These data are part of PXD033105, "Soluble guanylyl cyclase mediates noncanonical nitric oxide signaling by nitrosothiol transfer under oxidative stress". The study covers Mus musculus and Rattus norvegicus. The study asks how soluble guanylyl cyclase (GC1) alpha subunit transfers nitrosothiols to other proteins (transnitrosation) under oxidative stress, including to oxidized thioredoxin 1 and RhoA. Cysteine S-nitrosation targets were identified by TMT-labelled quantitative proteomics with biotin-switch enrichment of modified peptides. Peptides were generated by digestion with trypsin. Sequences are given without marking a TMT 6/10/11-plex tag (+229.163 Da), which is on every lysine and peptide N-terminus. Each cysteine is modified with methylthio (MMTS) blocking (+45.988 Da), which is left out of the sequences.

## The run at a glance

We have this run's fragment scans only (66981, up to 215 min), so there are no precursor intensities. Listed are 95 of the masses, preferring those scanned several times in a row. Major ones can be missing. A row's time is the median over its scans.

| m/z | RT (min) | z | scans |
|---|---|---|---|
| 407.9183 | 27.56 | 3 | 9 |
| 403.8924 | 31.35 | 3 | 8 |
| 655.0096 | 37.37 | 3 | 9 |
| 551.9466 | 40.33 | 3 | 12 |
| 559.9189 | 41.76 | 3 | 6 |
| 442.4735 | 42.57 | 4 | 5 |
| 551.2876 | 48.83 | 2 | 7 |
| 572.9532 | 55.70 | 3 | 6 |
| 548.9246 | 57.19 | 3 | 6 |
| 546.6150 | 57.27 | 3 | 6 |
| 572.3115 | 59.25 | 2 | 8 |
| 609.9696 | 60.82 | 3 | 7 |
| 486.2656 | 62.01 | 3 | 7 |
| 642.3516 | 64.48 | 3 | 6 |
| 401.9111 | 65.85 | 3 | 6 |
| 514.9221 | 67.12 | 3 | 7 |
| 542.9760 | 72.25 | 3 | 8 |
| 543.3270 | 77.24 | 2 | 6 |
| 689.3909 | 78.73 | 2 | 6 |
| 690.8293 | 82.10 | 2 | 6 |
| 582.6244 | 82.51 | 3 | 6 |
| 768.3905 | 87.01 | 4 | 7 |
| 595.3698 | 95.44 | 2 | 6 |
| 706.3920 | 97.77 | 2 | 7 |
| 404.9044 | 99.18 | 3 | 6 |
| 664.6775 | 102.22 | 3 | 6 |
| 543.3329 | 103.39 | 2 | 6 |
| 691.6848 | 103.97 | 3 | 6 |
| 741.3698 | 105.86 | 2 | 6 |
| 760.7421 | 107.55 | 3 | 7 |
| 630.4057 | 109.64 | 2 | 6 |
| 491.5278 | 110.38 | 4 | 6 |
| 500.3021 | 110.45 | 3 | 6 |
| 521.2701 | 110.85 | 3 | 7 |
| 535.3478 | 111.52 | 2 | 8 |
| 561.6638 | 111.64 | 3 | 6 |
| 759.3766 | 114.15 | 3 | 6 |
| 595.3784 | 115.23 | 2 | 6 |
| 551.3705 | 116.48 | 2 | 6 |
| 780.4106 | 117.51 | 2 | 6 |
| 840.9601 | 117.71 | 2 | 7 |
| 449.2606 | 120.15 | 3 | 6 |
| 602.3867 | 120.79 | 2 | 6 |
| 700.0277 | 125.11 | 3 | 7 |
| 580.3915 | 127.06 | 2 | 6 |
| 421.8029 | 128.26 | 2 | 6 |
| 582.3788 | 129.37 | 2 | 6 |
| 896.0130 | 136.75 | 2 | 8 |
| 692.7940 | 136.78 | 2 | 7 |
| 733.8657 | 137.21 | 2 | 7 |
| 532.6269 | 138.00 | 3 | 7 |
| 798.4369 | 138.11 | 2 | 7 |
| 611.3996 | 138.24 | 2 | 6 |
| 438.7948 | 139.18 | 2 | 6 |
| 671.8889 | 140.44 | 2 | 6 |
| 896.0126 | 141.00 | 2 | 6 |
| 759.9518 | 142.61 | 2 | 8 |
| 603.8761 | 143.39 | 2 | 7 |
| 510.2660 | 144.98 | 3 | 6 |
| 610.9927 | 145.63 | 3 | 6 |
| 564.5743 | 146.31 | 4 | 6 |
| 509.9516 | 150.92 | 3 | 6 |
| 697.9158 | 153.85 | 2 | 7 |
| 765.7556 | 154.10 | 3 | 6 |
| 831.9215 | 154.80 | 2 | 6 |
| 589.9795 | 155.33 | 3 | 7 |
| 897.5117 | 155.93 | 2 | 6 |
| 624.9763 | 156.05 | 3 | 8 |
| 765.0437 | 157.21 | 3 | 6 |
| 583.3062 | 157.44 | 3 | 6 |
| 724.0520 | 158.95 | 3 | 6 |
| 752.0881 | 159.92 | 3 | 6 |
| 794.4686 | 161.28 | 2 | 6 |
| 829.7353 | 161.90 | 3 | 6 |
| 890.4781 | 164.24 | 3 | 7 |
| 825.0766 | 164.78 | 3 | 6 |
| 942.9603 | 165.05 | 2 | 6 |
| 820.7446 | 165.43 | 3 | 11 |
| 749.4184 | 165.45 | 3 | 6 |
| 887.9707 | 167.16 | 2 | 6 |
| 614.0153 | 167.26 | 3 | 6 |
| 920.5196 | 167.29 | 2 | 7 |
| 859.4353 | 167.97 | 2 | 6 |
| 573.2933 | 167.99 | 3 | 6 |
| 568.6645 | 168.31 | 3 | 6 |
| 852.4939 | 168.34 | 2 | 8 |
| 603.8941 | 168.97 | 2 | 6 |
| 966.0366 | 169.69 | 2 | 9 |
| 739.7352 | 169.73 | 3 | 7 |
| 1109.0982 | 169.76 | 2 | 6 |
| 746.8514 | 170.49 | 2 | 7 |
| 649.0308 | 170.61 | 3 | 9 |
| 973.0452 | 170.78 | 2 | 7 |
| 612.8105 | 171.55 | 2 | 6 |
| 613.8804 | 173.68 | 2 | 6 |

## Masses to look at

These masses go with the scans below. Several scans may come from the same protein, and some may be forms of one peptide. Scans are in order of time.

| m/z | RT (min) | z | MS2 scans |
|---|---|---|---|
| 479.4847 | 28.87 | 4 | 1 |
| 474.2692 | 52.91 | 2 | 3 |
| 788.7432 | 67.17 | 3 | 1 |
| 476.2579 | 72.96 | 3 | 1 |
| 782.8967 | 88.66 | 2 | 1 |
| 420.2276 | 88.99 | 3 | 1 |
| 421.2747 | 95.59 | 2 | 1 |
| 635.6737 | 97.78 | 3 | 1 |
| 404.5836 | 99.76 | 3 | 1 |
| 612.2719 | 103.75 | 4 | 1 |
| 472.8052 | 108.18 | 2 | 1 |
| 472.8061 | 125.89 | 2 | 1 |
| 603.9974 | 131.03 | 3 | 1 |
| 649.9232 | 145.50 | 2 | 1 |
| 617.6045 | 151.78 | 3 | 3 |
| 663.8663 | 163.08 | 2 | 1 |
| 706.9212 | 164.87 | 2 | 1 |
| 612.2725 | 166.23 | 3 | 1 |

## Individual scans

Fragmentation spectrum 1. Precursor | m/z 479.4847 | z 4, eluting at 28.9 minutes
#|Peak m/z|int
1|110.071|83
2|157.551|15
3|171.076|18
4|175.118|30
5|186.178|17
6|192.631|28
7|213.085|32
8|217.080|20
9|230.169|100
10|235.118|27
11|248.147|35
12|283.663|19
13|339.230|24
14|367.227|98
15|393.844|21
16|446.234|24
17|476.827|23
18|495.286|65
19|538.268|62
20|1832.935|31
Fragment assignments: 175.118: y1+, 538.268: y4+, 367.227: b1+, 495.286: b2+, 248.147: b2++, 283.663: b3++, 339.230: a1+, 213.085: internal PD, 217.080: internal SE, 235.118: internal PH, 110.071: immonium H, 230.169: tag ion
Candidate: HQASESQPDAPPHER
ID confidence: 80%
Source protein: A-kinase anchor protein 6 (Akap6, Q9WVC7, Rattus norvegicus), if the peptide is right

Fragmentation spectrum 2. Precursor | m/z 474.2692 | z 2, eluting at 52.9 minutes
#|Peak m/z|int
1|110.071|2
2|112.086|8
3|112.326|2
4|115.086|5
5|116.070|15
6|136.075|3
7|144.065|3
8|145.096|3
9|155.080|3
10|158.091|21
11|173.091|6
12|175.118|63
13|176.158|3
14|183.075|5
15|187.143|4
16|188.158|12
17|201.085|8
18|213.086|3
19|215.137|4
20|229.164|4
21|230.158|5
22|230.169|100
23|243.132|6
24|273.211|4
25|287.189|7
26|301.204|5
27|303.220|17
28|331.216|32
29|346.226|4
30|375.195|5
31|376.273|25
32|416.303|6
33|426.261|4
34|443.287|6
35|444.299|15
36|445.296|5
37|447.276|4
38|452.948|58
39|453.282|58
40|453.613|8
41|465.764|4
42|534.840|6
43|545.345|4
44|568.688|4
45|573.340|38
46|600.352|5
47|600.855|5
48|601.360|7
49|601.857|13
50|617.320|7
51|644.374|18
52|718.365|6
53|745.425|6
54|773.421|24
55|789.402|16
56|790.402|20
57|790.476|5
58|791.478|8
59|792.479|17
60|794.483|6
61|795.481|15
Fragment assignments: -
Candidate: no confident match

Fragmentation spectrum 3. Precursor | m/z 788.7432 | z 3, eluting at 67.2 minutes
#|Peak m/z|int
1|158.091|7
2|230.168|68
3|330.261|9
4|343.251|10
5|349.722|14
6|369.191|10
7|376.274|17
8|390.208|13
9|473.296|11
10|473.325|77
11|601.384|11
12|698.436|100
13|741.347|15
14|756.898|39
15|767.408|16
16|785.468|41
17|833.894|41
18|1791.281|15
Fragment assignments: 376.274: y1+, 473.325: y2+, 601.384: y4+, 698.436: y5+, 349.722: y5++, 785.468: y6+, 473.296: b2+, 833.894: b15++, 767.408: precursor-CH4SO+++, 230.168: tag ion
Candidate: RSESTGSSAGPSM[Oxidation]VSPGAPK
ID confidence: 90%
Source protein: A-kinase anchor protein 6 (Akap6, Q9WVC7, Rattus norvegicus)

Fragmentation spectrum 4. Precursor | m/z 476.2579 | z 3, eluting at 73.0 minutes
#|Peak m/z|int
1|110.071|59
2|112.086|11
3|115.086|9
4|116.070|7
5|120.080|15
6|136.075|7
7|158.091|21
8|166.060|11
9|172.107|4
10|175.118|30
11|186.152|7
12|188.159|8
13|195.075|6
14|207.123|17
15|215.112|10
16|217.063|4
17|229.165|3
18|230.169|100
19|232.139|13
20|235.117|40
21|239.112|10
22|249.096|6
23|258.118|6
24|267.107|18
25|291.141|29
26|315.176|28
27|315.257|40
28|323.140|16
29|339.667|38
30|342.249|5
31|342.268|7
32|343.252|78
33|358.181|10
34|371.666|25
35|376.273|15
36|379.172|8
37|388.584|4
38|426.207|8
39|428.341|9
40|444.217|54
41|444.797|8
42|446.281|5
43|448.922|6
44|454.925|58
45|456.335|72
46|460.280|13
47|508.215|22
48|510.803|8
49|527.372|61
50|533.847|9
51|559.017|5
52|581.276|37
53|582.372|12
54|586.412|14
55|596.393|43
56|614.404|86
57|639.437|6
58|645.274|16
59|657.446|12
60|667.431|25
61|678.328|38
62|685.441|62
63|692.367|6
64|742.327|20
Fragment assignments: 175.118: y1+, 232.139: y2+, 379.172: y3+, 508.215: y4+, 645.274: y5+, 323.140: y5++, 742.327: y6+, 371.666: y6++, 343.252: b1+, 456.335: b2+, 527.372: b3+, 614.404: b4+, 685.441: b5+, 460.280: b7++, 158.091: y1-NH3+, 215.112: y2-NH3+, 315.176: y3-CH4SO+, 444.217: y4-CH4SO+, 581.276: y5-CH4SO+, 291.141: y5-CH4SO++, 678.328: y6-CH4SO+, 339.667: y6-CH4SO++, 596.393: b4-H2O+, 667.431: b5-H2O+, 315.257: a1+, 428.341: a2+, 586.412: a4+, 657.446: a5+, 454.925: precursor-CH4SO+++, 207.123: internal PH-CO, 235.117: internal PH, 239.112: internal HE-CO, 249.096: internal HE-H2O, 267.107: internal HE, 110.071: immonium H, 112.086: immonium R-NH3, 230.169: tag ion
Candidate: ILASAPHEM[Oxidation]GR
ID confidence: 99%
Source protein: A-kinase anchor protein 6 (Akap6, Q9WVC7, Rattus norvegicus)

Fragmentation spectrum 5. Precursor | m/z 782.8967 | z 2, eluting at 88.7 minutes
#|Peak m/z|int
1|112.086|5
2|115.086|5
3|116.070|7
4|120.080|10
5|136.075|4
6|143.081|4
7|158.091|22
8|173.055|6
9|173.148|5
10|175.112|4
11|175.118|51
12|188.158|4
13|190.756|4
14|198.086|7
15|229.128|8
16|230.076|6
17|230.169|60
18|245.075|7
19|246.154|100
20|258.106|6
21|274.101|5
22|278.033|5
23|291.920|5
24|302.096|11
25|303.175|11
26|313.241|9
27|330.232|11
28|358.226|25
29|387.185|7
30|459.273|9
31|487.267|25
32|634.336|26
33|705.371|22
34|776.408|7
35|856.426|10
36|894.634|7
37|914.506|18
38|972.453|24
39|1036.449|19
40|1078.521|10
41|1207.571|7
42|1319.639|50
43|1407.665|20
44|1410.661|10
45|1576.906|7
Fragment assignments: 175.118: y1+, 246.154: y2+, 1078.521: y11+, 1207.571: y12+, 358.226: b1+, 487.267: b2+, 634.336: b3+, 705.371: b4+, 776.408: b5+, 1319.639: b11+, 158.091: y1-NH3+, 229.128: y2-NH3+, 330.232: a1+, 459.273: a2+, 115.086: internal AA-CO, 143.081: internal AA, 258.106: internal AAD, 112.086: immonium R-NH3, 120.080: immonium F, 230.169: tag ion
Candidate: QEFAASQAAADAR
ID confidence: 99%
Source protein: Mitochondrial import inner membrane translocase subunit TIM16 (Magmas-ps1, Q6EIX2, Rattus norvegicus) (or a close relative)

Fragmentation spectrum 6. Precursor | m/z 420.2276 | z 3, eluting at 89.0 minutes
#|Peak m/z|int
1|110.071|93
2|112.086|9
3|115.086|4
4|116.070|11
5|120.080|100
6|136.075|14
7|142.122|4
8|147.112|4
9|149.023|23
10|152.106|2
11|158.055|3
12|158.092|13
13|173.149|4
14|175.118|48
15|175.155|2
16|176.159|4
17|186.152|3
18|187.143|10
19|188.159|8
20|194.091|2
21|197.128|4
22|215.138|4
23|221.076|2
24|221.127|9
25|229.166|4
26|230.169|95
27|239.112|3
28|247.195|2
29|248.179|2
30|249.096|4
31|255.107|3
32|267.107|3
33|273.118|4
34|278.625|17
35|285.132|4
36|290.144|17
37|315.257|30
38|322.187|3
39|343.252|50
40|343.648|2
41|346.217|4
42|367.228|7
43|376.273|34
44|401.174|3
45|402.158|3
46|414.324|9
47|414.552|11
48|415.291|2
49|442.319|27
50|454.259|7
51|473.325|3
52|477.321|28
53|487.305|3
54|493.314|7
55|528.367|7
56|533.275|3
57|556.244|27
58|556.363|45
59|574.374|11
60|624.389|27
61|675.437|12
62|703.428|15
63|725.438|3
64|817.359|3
Fragment assignments: 175.118: y1+, 290.144: y2+, 556.244: y4+, 278.625: y4++, 817.359: y6+, 343.252: b1+, 442.319: b2+, 556.363: b3+, 703.428: b4+, 158.092: y1-NH3+, 273.118: y2-NH3+, 401.174: y3-H2O+, 402.158: y3-NH3+, 343.648: y5-NH3++, 315.257: a1+, 414.324: a2+, 528.367: a3+, 675.437: a4+, 414.552: precursor-NH3+++, 239.112: internal HE-CO, 249.096: internal HE-H2O, 267.107: internal HE, 285.132: internal FH, 110.071: immonium H, 112.086: immonium R-NH3, 120.080: immonium F, 230.169: tag ion
Candidate: LVNFHEDR
ID confidence: 99%
Source protein: A-kinase anchor protein 6 (Akap6, Q9WVC7, Rattus norvegicus)

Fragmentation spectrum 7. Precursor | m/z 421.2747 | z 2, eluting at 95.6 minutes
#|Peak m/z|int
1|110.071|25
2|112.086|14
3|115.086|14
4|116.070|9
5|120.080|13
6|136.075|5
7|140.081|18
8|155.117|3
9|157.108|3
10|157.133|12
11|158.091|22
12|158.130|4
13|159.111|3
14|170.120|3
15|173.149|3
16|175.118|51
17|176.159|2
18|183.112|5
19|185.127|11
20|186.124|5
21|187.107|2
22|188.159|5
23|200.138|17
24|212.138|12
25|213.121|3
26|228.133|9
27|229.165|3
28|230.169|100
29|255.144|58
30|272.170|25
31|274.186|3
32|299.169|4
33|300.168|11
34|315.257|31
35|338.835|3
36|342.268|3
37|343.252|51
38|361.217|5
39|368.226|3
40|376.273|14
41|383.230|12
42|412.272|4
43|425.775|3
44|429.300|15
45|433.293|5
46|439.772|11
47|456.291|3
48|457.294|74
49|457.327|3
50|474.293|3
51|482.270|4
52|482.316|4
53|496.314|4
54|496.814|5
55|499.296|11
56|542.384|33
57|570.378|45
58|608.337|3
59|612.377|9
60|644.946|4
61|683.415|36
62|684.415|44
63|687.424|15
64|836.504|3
Fragment assignments: -
Candidate: not identified

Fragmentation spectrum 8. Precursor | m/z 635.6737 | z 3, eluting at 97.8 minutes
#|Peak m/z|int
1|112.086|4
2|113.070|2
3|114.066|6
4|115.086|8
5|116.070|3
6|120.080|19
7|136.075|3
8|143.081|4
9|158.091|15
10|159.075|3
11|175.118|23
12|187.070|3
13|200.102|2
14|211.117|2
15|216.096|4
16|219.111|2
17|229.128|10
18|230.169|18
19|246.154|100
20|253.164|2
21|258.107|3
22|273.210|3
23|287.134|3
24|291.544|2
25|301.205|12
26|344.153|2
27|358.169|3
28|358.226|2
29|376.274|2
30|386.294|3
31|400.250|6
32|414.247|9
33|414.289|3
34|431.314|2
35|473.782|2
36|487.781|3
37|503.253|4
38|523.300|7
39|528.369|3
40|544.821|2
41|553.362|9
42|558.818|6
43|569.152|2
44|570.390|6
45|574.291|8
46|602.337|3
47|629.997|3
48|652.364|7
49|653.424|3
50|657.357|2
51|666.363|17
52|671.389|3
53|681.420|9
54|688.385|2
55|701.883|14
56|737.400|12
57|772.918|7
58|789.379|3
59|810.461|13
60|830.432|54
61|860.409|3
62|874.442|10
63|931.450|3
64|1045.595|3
Compared with scan 5, the neutral mass is about 340.22 Da heavier. Shared peaks include scan 5's y1+ and y2+. Moved by the same mass: that scan's b4+ to 1045.595 (b7+ here).
Fragment assignments: 175.118: y1+, 246.154: y2+, 503.253: y5+, 574.291: y6+, 789.379: y8+, 860.409: y9+, 931.450: y10+, 301.205: b1+, 414.289: b2+, 570.390: b3+, 414.247: b5++, 487.781: b6++, 1045.595: b7+, 523.300: b7++, 558.818: b8++, 602.337: b9++, 666.363: b10++, 701.883: b11++, 737.400: b12++, 772.918: b13++, 830.432: b14++, 158.091: y1-NH3+, 229.128: y2-NH3+, 344.153: y3-NH3+, 553.362: b3-NH3+, 681.420: b4-NH3+, 810.461: b5-NH3+, 657.357: b10-H2O++, 273.210: a1+, 386.294: a2+, 629.997: precursor-NH3+++, 115.086: internal AA-CO, 143.081: internal AA, 159.075: internal AS, 187.070: internal AD, 200.102: internal QA, 216.096: internal SQ, 219.111: internal FA, 258.107: internal QE, 287.134: internal ASQ, 358.169: internal AASQ, 112.086: immonium R-NH3, 120.080: immonium F, 230.169: tag ion
Candidate: ALRQEFAASQAAADAR
ID confidence: 99%
Source protein: Mitochondrial import inner membrane translocase subunit TIM16 (Magmas-ps1, Q6EIX2, Rattus norvegicus) (or a close relative)

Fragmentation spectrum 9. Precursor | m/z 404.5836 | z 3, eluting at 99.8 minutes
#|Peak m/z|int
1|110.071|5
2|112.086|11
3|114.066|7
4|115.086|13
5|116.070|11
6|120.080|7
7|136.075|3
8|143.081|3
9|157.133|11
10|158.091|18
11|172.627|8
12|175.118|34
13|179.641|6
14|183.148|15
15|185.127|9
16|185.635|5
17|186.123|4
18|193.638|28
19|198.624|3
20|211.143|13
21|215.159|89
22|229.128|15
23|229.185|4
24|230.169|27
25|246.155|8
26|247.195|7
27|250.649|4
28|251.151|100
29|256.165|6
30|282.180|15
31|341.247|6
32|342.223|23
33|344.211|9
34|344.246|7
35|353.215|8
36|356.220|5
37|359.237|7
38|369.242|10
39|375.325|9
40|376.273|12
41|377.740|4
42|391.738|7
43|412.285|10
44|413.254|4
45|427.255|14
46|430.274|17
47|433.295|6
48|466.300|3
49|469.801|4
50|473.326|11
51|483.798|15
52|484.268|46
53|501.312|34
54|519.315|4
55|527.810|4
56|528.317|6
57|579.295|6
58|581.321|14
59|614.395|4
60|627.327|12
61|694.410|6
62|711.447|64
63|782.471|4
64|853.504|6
Fragment assignments: 175.118: y1+, 246.155: y2+, 359.237: y3+, 430.274: y4+, 501.312: y5+, 614.395: y6+, 711.447: y7+, 193.638: b1++, 251.151: b2++, 356.220: b4++, 782.471: b5+, 391.738: b5++, 853.504: b6+, 427.255: b6++, 483.798: b7++, 519.315: b8++, 158.091: y1-NH3+, 229.128: y2-NH3+, 484.268: b2-NH3+, 581.321: b3-NH3+, 694.410: b4-NH3+, 115.086: internal AA-CO, 143.081: internal AA, 157.133: internal LA-CO, 183.148: internal PL-CO, 185.127: internal LA, 211.143: internal PL, 256.165: internal LAA, 282.180: internal PLA, 353.215: internal PLAA, 466.300: internal PLAAL, 112.086: immonium R-NH3, 230.169: tag ion
Candidate: RDPLAALAR
ID confidence: 99%
Source protein: Cytospin-B (Specc1, Q5SXY1, Mus musculus)

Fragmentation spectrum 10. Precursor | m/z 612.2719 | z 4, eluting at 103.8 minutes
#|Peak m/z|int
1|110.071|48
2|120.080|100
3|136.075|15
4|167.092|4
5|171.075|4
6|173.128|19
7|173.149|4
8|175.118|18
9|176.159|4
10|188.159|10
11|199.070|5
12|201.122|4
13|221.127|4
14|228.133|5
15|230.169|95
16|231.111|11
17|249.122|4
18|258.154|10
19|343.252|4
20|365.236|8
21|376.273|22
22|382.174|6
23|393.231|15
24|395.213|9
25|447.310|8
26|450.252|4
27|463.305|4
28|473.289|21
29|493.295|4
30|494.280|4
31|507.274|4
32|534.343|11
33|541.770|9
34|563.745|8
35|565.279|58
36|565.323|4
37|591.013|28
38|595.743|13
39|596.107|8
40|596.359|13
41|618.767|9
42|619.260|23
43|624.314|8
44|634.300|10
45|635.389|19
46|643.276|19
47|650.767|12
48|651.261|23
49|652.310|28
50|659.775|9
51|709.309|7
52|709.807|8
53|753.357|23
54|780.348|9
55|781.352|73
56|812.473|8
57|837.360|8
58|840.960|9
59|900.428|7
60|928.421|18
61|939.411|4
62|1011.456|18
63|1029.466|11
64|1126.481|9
Fragment assignments: 175.118: y1+, 595.743: y10++, 659.775: y11++, 709.309: y12++, 393.231: b1+, 450.252: b2+, 565.279: b3+, 652.310: b4+, 781.352: b5+, 928.421: b6+, 1029.466: b7+, 258.154: y2-CH4SO+, 395.213: y3-CH4SO+, 494.280: y4-CH4SO+, 643.276: y5-CH4SO+, 837.360: y7-CH4SO+, 1126.481: y10-CH4SO+, 563.745: y10-CH4SO++, 650.767: y11-H2O++, 651.261: y11-NH3++, 634.300: b4-H2O+, 1011.456: b7-H2O+, 365.236: a1+, 624.314: a4+, 753.357: a5+, 900.428: a6+, 173.128: internal TV-CO, 201.122: internal TV, 221.127: internal FT-CO, 228.133: internal VQ, 231.111: internal FT-H2O, 249.122: internal FT, 110.071: immonium H, 120.080: immonium F, 136.075: immonium Y, 230.169: tag ion, 709.807: y12++ iso1
Candidate: YGDSEFTVQSTTGHCVHM[Oxidation]R
ID confidence: 99%
Source protein: Heterogeneous nuclear ribonucleoprotein F (Hnrnpf, Q794E4, Rattus norvegicus)

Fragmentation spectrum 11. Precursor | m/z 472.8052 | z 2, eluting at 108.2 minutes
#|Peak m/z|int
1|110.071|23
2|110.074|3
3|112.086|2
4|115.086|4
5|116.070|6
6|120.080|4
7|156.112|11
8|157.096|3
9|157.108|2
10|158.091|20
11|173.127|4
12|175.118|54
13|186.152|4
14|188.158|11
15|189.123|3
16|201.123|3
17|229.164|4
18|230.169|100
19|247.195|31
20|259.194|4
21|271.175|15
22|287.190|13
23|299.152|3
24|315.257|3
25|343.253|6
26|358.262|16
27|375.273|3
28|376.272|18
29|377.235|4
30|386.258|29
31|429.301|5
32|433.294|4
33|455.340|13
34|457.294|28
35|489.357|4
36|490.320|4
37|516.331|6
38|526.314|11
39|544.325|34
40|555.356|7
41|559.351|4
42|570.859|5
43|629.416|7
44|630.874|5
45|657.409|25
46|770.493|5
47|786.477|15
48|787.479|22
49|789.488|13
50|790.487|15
Fragment assignments: 175.118: y1+, 559.351: y5+, 287.190: b1+, 386.258: b2+, 457.294: b3+, 544.325: b4+, 657.409: b5+, 770.493: b6+, 157.108: y1-H2O+, 158.091: y1-NH3+, 271.175: y2-NH3+, 526.314: b4-H2O+, 259.194: a1+, 358.262: a2+, 429.301: a3+, 516.331: a4+, 629.416: a5+, 173.127: internal SI-CO, 201.123: internal SI, 112.086: immonium R-NH3, 230.169: tag ion
Candidate: GVASILR
ID confidence: 85%
Competing matches: GVASLLR (10%)
Leucine and isoleucine cannot be told apart here.
Source protein: A-kinase anchor protein 6 (Akap6, Q9WVC7, Rattus norvegicus) (or a close relative)

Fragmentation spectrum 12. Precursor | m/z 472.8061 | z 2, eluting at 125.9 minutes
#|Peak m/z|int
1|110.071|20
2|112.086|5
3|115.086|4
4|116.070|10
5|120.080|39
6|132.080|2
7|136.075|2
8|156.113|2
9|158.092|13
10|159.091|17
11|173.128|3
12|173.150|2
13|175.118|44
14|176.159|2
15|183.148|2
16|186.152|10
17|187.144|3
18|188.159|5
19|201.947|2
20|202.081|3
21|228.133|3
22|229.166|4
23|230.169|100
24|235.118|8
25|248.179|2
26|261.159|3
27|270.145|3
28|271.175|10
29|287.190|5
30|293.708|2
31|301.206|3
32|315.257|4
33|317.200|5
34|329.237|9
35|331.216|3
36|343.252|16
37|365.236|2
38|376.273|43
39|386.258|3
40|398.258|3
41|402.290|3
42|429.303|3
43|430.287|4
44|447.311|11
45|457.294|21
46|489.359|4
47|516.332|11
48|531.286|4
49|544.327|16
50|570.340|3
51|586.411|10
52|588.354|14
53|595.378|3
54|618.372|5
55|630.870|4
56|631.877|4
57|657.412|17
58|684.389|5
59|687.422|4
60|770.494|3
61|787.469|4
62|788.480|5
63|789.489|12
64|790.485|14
The same precursor as scan 11, but 18 min later. The peaks in common include that scan's b1+, b2+, b3+, b4+, b5+, b6+ and y1+.
Fragment assignments: 175.118: y1+, 287.190: b1+, 386.258: b2+, 457.294: b3+, 544.327: b4+, 657.412: b5+, 770.494: b6+, 158.092: y1-NH3+, 271.175: y2-NH3+, 429.303: a3+, 516.332: a4+, 112.086: immonium R-NH3, 230.169: tag ion
Candidate: GVASILR
ID confidence: 85%
Competing matches: GVASLLR (10%)
Leucine and isoleucine cannot be told apart here.
Source protein: A-kinase anchor protein 6 (Akap6, Q9WVC7, Rattus norvegicus) (or a close relative)

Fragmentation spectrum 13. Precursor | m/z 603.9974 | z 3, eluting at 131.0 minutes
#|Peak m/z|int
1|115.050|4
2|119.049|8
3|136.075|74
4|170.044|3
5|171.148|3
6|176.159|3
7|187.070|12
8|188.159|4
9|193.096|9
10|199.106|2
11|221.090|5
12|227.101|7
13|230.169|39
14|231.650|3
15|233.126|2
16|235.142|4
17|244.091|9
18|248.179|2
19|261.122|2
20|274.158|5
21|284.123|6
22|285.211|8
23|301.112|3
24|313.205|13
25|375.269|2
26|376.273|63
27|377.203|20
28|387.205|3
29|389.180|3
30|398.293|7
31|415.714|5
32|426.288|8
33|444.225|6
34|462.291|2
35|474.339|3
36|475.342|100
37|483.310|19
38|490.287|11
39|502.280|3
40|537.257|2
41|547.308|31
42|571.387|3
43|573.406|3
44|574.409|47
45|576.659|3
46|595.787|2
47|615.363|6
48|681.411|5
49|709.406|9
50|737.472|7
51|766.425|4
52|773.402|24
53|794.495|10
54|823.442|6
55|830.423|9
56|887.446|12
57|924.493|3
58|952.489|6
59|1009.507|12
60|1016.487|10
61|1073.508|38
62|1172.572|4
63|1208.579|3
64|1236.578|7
Fragment assignments: 376.273: y1+, 475.342: y2+, 574.409: y3+, 737.472: y4+, 794.495: y5+, 377.203: b1+, 490.287: b2+, 547.308: b3+, 773.402: b5+, 830.423: b6+, 887.446: b7+, 1016.487: b8+, 1073.508: b9+, 1236.578: b10+, 426.288: b2-CH4SO+, 483.310: b3-CH4SO+, 709.406: b5-CH4SO+, 766.425: b6-CH4SO+, 823.442: b7-CH4SO+, 952.489: b8-CH4SO+, 1009.507: b9-CH4SO+, 1172.572: b10-CH4SO+, 462.291: a2+, 1208.579: a10+, 115.050: internal GG, 187.070: internal EG, 193.096: internal GY-CO, 199.106: internal PE-CO, 221.090: internal GY, 227.101: internal PE, 244.091: internal EGG, 284.123: internal GPE, 301.112: internal GGEG, 136.075: immonium Y, 230.169: tag ion
Candidate: M[Oxidation]LGPEGGEGYVVK
ID confidence: 99%
Source protein: Heterogeneous nuclear ribonucleoprotein F (Hnrnpf, Q794E4, Rattus norvegicus)

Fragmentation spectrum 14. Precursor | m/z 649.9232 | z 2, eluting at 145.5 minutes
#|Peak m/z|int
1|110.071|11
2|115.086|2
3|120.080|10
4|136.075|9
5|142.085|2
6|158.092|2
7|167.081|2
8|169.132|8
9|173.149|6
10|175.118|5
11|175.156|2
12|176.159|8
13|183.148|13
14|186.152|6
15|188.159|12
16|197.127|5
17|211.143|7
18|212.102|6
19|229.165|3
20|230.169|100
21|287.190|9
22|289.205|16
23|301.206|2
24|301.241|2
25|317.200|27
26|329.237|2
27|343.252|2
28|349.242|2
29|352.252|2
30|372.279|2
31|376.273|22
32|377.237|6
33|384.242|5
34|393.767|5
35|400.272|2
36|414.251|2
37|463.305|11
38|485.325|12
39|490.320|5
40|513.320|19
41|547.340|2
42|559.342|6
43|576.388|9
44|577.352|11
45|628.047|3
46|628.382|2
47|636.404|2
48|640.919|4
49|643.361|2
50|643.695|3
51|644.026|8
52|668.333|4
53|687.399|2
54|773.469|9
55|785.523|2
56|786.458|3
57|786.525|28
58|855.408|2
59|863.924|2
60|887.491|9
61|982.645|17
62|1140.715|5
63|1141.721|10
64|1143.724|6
Fragment assignments: 376.273: y1+, 463.305: y2+, 576.388: y3+, 786.525: y5+, 393.767: y5++, 982.645: y7+, 317.200: b1+, 414.251: b2+, 513.320: b3+, 289.205: a1+, 485.325: a3+, 640.919: precursor-H2O++, 230.169: tag ion
Candidate: SPVPLLSK
ID confidence: 99%
Source protein: A-kinase anchor protein 6 (Akap6, Q9WVC7, Rattus norvegicus)

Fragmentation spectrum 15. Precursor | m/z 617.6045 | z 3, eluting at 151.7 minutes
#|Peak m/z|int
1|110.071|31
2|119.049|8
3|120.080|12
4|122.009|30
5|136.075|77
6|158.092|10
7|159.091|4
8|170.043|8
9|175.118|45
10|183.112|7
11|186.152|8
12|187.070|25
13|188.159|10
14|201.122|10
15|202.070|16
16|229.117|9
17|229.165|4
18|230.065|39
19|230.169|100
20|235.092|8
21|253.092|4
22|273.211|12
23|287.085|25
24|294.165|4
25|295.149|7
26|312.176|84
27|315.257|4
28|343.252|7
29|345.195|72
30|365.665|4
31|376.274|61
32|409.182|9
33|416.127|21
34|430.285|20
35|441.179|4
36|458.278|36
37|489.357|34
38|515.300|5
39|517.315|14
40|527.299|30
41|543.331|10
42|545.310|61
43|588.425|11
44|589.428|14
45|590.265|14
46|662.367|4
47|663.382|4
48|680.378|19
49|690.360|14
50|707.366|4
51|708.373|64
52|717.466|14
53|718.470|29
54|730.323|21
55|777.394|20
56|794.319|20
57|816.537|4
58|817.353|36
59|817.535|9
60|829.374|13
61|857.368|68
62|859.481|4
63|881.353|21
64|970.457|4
Fragment assignments: 175.118: y1+, 312.176: y2+, 590.265: y4+, 794.319: y6+, 881.353: y7+, 441.179: y7++, 345.195: b1+, 458.278: b2+, 545.310: b3+, 708.373: b4+, 857.368: b5+, 970.457: b6+, 158.092: y1-NH3+, 294.165: y2-H2O+, 295.149: y2-NH3+, 730.323: y6-CH4SO+, 817.353: y7-CH4SO+, 409.182: y7-CH4SO++, 527.299: b3-H2O+, 690.360: b4-H2O+, 430.285: a2+, 517.315: a3+, 680.378: a4+, 829.374: a5+, 183.112: internal LS-H2O, 201.122: internal LS, 253.092: internal DH, 110.071: immonium H, 136.075: immonium Y, 230.169: tag ion
Candidate: DLSYCLSGM[Oxidation]YDHR
ID confidence: 99%
Source protein: Heterogeneous nuclear ribonucleoprotein F (Hnrnpf, Q794E4, Rattus norvegicus)

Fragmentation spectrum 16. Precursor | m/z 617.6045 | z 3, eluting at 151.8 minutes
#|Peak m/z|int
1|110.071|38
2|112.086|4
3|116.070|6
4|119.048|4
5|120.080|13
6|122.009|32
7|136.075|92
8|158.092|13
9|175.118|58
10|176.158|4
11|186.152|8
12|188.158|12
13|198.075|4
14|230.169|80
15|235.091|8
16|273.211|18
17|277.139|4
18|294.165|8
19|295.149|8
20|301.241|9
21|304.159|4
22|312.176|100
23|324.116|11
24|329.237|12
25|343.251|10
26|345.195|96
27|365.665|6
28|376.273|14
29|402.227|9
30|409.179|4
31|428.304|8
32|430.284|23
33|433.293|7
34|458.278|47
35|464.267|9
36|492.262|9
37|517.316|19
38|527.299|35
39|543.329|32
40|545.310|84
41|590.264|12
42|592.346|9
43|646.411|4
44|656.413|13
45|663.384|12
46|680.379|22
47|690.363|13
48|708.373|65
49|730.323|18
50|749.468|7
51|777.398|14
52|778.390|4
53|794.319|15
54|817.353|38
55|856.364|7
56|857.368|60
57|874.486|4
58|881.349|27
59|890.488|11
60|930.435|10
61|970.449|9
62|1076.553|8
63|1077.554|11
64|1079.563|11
Same precursor as scan 15 and at about the same time. Recurring here: that scan's b4+, b5+, b6+, y1+, y2+, y4+, y6+ and y7+.
Fragment assignments: 175.118: y1+, 312.176: y2+, 590.264: y4+, 794.319: y6+, 881.349: y7+, 345.195: b1+, 458.278: b2+, 545.310: b3+, 708.373: b4+, 857.368: b5+, 970.449: b6+, 158.092: y1-NH3+, 294.165: y2-H2O+, 295.149: y2-NH3+, 730.323: y6-CH4SO+, 817.353: y7-CH4SO+, 930.435: y8-CH4SO+, 527.299: b3-H2O+, 690.363: b4-H2O+, 430.284: a2+, 517.316: a3+, 680.379: a4+, 110.071: immonium H, 112.086: immonium R-NH3, 136.075: immonium Y, 230.169: tag ion
Candidate: DLSYCLSGM[Oxidation]YDHR
ID confidence: 99%
Source protein: Heterogeneous nuclear ribonucleoprotein F (Hnrnpf, Q794E4, Rattus norvegicus)
Likely co-fragmented peptide: VVDLM[Oxidation]AYM[Oxidation]ASKE/3 at m/z 616.32, with 428.304: b2+, 543.329: b3+, 592.346: y3+, 656.413: b4+, 663.384: y4+, 874.486: b6+

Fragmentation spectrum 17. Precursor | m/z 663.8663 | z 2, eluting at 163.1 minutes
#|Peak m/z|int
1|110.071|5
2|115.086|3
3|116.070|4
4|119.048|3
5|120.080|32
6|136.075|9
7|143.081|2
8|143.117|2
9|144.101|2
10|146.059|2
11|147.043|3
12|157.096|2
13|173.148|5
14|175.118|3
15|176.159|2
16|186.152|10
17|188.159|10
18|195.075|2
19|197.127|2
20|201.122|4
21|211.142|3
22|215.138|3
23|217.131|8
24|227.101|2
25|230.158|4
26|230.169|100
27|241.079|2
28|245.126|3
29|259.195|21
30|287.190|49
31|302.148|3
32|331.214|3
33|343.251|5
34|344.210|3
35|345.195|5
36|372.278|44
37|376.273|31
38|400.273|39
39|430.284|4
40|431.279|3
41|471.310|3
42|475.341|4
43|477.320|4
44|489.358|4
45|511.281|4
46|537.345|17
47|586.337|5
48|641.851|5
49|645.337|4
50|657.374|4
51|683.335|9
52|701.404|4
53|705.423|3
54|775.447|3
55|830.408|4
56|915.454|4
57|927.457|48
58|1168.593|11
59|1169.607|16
Fragment assignments: 376.273: y1+, 477.320: y2+, 683.335: y4+, 830.408: y5+, 927.457: y6+, 287.190: b1+, 400.273: b2+, 259.195: a1+, 372.278: a2+, 211.142: internal LP, 217.131: internal PF-CO, 245.126: internal PF, 302.148: internal PFG, 120.080: immonium F, 230.169: tag ion
Candidate: GLPFGCTK
ID confidence: 99%
Source protein: Heterogeneous nuclear ribonucleoprotein F (Hnrnpf, Q794E4, Rattus norvegicus)

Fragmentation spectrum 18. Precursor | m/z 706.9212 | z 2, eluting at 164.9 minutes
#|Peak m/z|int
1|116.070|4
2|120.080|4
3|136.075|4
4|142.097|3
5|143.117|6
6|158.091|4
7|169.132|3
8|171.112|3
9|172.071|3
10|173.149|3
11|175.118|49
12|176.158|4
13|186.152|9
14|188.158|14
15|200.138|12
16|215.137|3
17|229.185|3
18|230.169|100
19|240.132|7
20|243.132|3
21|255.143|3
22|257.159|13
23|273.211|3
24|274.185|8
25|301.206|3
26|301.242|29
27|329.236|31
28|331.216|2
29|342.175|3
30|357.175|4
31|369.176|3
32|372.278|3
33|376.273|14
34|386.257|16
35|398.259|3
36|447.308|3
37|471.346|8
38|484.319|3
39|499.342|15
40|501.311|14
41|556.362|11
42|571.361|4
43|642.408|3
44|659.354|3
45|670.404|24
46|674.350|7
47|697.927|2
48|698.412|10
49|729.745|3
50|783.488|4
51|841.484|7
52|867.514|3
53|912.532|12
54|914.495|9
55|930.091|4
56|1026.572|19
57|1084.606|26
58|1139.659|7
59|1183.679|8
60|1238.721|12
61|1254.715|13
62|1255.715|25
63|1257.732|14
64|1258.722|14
Fragment assignments: 175.118: y1+, 274.185: y2+, 501.311: y4+, 914.495: y8+, 1084.606: y10+, 329.236: b1+, 386.257: b2+, 499.342: b3+, 556.362: b4+, 670.404: b5+, 783.488: b6+, 912.532: b7+, 1026.572: b8+, 1139.659: b9+, 1238.721: b10+, 158.091: y1-NH3+, 257.159: y2-NH3+, 301.242: a1+, 471.346: a3+, 642.408: a5+, 698.412: precursor-NH3++, 143.117: internal GL-CO, 171.112: internal GL, 172.071: internal GN, 215.137: internal LE-CO, 243.132: internal LE, 342.175: internal GLGN, 357.175: internal NLE, 230.169: tag ion
Candidate: VGLGNLENIVR
ID confidence: 75%
Competing matches: VGIGNLENIVR (25%)
Leucine and isoleucine cannot be told apart here.
Source protein: A-kinase anchor protein 6 (Akap6, Q9WVC7, Rattus norvegicus)

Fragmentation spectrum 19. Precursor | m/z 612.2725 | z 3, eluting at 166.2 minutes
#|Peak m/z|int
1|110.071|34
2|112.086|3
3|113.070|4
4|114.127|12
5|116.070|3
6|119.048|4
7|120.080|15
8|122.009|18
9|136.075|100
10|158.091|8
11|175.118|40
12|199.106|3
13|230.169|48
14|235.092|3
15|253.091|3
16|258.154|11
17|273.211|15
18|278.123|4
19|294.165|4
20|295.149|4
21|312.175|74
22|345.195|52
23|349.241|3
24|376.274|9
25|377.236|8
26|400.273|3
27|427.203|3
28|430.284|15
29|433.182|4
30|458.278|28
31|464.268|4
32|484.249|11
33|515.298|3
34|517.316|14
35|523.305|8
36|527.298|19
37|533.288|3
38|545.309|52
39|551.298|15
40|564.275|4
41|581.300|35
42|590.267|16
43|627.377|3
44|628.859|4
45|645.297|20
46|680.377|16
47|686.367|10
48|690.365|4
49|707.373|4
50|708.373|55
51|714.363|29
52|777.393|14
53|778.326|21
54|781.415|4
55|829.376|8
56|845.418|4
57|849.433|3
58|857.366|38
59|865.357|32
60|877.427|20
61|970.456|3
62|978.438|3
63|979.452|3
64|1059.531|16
Relative to scan 15, this peptide measures about 16.00 Da lighter. The peaks in common include scan 15's b2+, b3+, b4+, b5+, b6+, y1+, y2+ and y4+. Shifted by that mass, divided by the ion's charge: that scan's y6+ to 778.326, y7+ to 865.357, y7++ to 433.182.
Fragment assignments: 175.118: y1+, 312.175: y2+, 427.203: y3+, 590.267: y4+, 778.326: y6+, 865.357: y7+, 433.182: y7++, 978.438: y8+, 345.195: b1+, 458.278: b2+, 545.309: b3+, 708.373: b4+, 857.366: b5+, 970.456: b6+, 158.091: y1-NH3+, 294.165: y2-H2O+, 295.149: y2-NH3+, 527.298: b3-H2O+, 690.365: b4-H2O+, 430.284: a2+, 517.316: a3+, 680.377: a4+, 829.376: a5+, 253.091: internal DH, 110.071: immonium H, 112.086: immonium R-NH3, 136.075: immonium Y, 230.169: tag ion
Candidate: DLSYCLSGMYDHR
ID confidence: 99%
Source protein: Heterogeneous nuclear ribonucleoprotein F (Hnrnpf, Q794E4, Rattus norvegicus)

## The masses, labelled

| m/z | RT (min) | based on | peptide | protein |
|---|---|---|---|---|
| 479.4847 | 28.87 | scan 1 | HQASESQPDAPPHER (uncertain) | Akap6, if the peptide is right |
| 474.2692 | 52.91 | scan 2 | no label | - |
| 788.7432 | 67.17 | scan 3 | RSESTGSSAGPSM[Oxidation]VSPGAPK | Akap6 |
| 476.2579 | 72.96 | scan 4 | ILASAPHEM[Oxidation]GR | Akap6 |
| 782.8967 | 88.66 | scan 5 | QEFAASQAAADAR | Magmas-ps1 (or a close relative) |
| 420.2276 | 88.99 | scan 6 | LVNFHEDR | Akap6 |
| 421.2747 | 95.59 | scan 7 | no label | - |
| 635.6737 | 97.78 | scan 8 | ALRQEFAASQAAADAR | Magmas-ps1 (or a close relative) |
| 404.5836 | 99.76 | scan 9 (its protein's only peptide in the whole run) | RDPLAALAR | Specc1 (rests on one peptide) |
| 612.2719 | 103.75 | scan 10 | YGDSEFTVQSTTGHCVHM[Oxidation]R | Hnrnpf |
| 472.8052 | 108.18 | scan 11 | GVASILR | Akap6 (or a close relative) |
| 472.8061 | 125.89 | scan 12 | GVASILR | Akap6 (or a close relative) |
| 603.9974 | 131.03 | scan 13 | M[Oxidation]LGPEGGEGYVVK | Hnrnpf |
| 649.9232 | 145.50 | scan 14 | SPVPLLSK | Akap6 |
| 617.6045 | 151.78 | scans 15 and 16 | DLSYCLSGM[Oxidation]YDHR | Hnrnpf |
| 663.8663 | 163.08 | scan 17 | GLPFGCTK | Hnrnpf |
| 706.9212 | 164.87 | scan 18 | VGLGNLENIVR (I or L uncertain) | Akap6 |
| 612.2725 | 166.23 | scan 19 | DLSYCLSGMYDHR | Hnrnpf |

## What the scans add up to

- Scans 3, 4, 6, 11, 12, 14 and 18: 6 peptides of A-kinase anchor protein 6 (Akap6, Q9WVC7, Rattus norvegicus). These scans cover residues 461-471, 519-538, 592-599, 1134-1140, 1526-1536 and 2301-2308 of its 2314 residues. 1 of the peptides could also come from a close relative. Scan 1 may belong here too.
- Scans 5 and 8: 2 peptides of Mitochondrial import inner membrane translocase subunit TIM16 (Magmas-ps1, Q6EIX2, Rattus norvegicus). These scans cover residues 23-38 of its 124 residues. Each could also come from a close relative.
- Scans 10, 13, 15, 16, 17 and 19: 4 peptides of Heterogeneous nuclear ribonucleoprotein F (Hnrnpf, Q794E4, Rattus norvegicus). These scans cover residues 2-14, 117-124 and 263-294 of its 415 residues.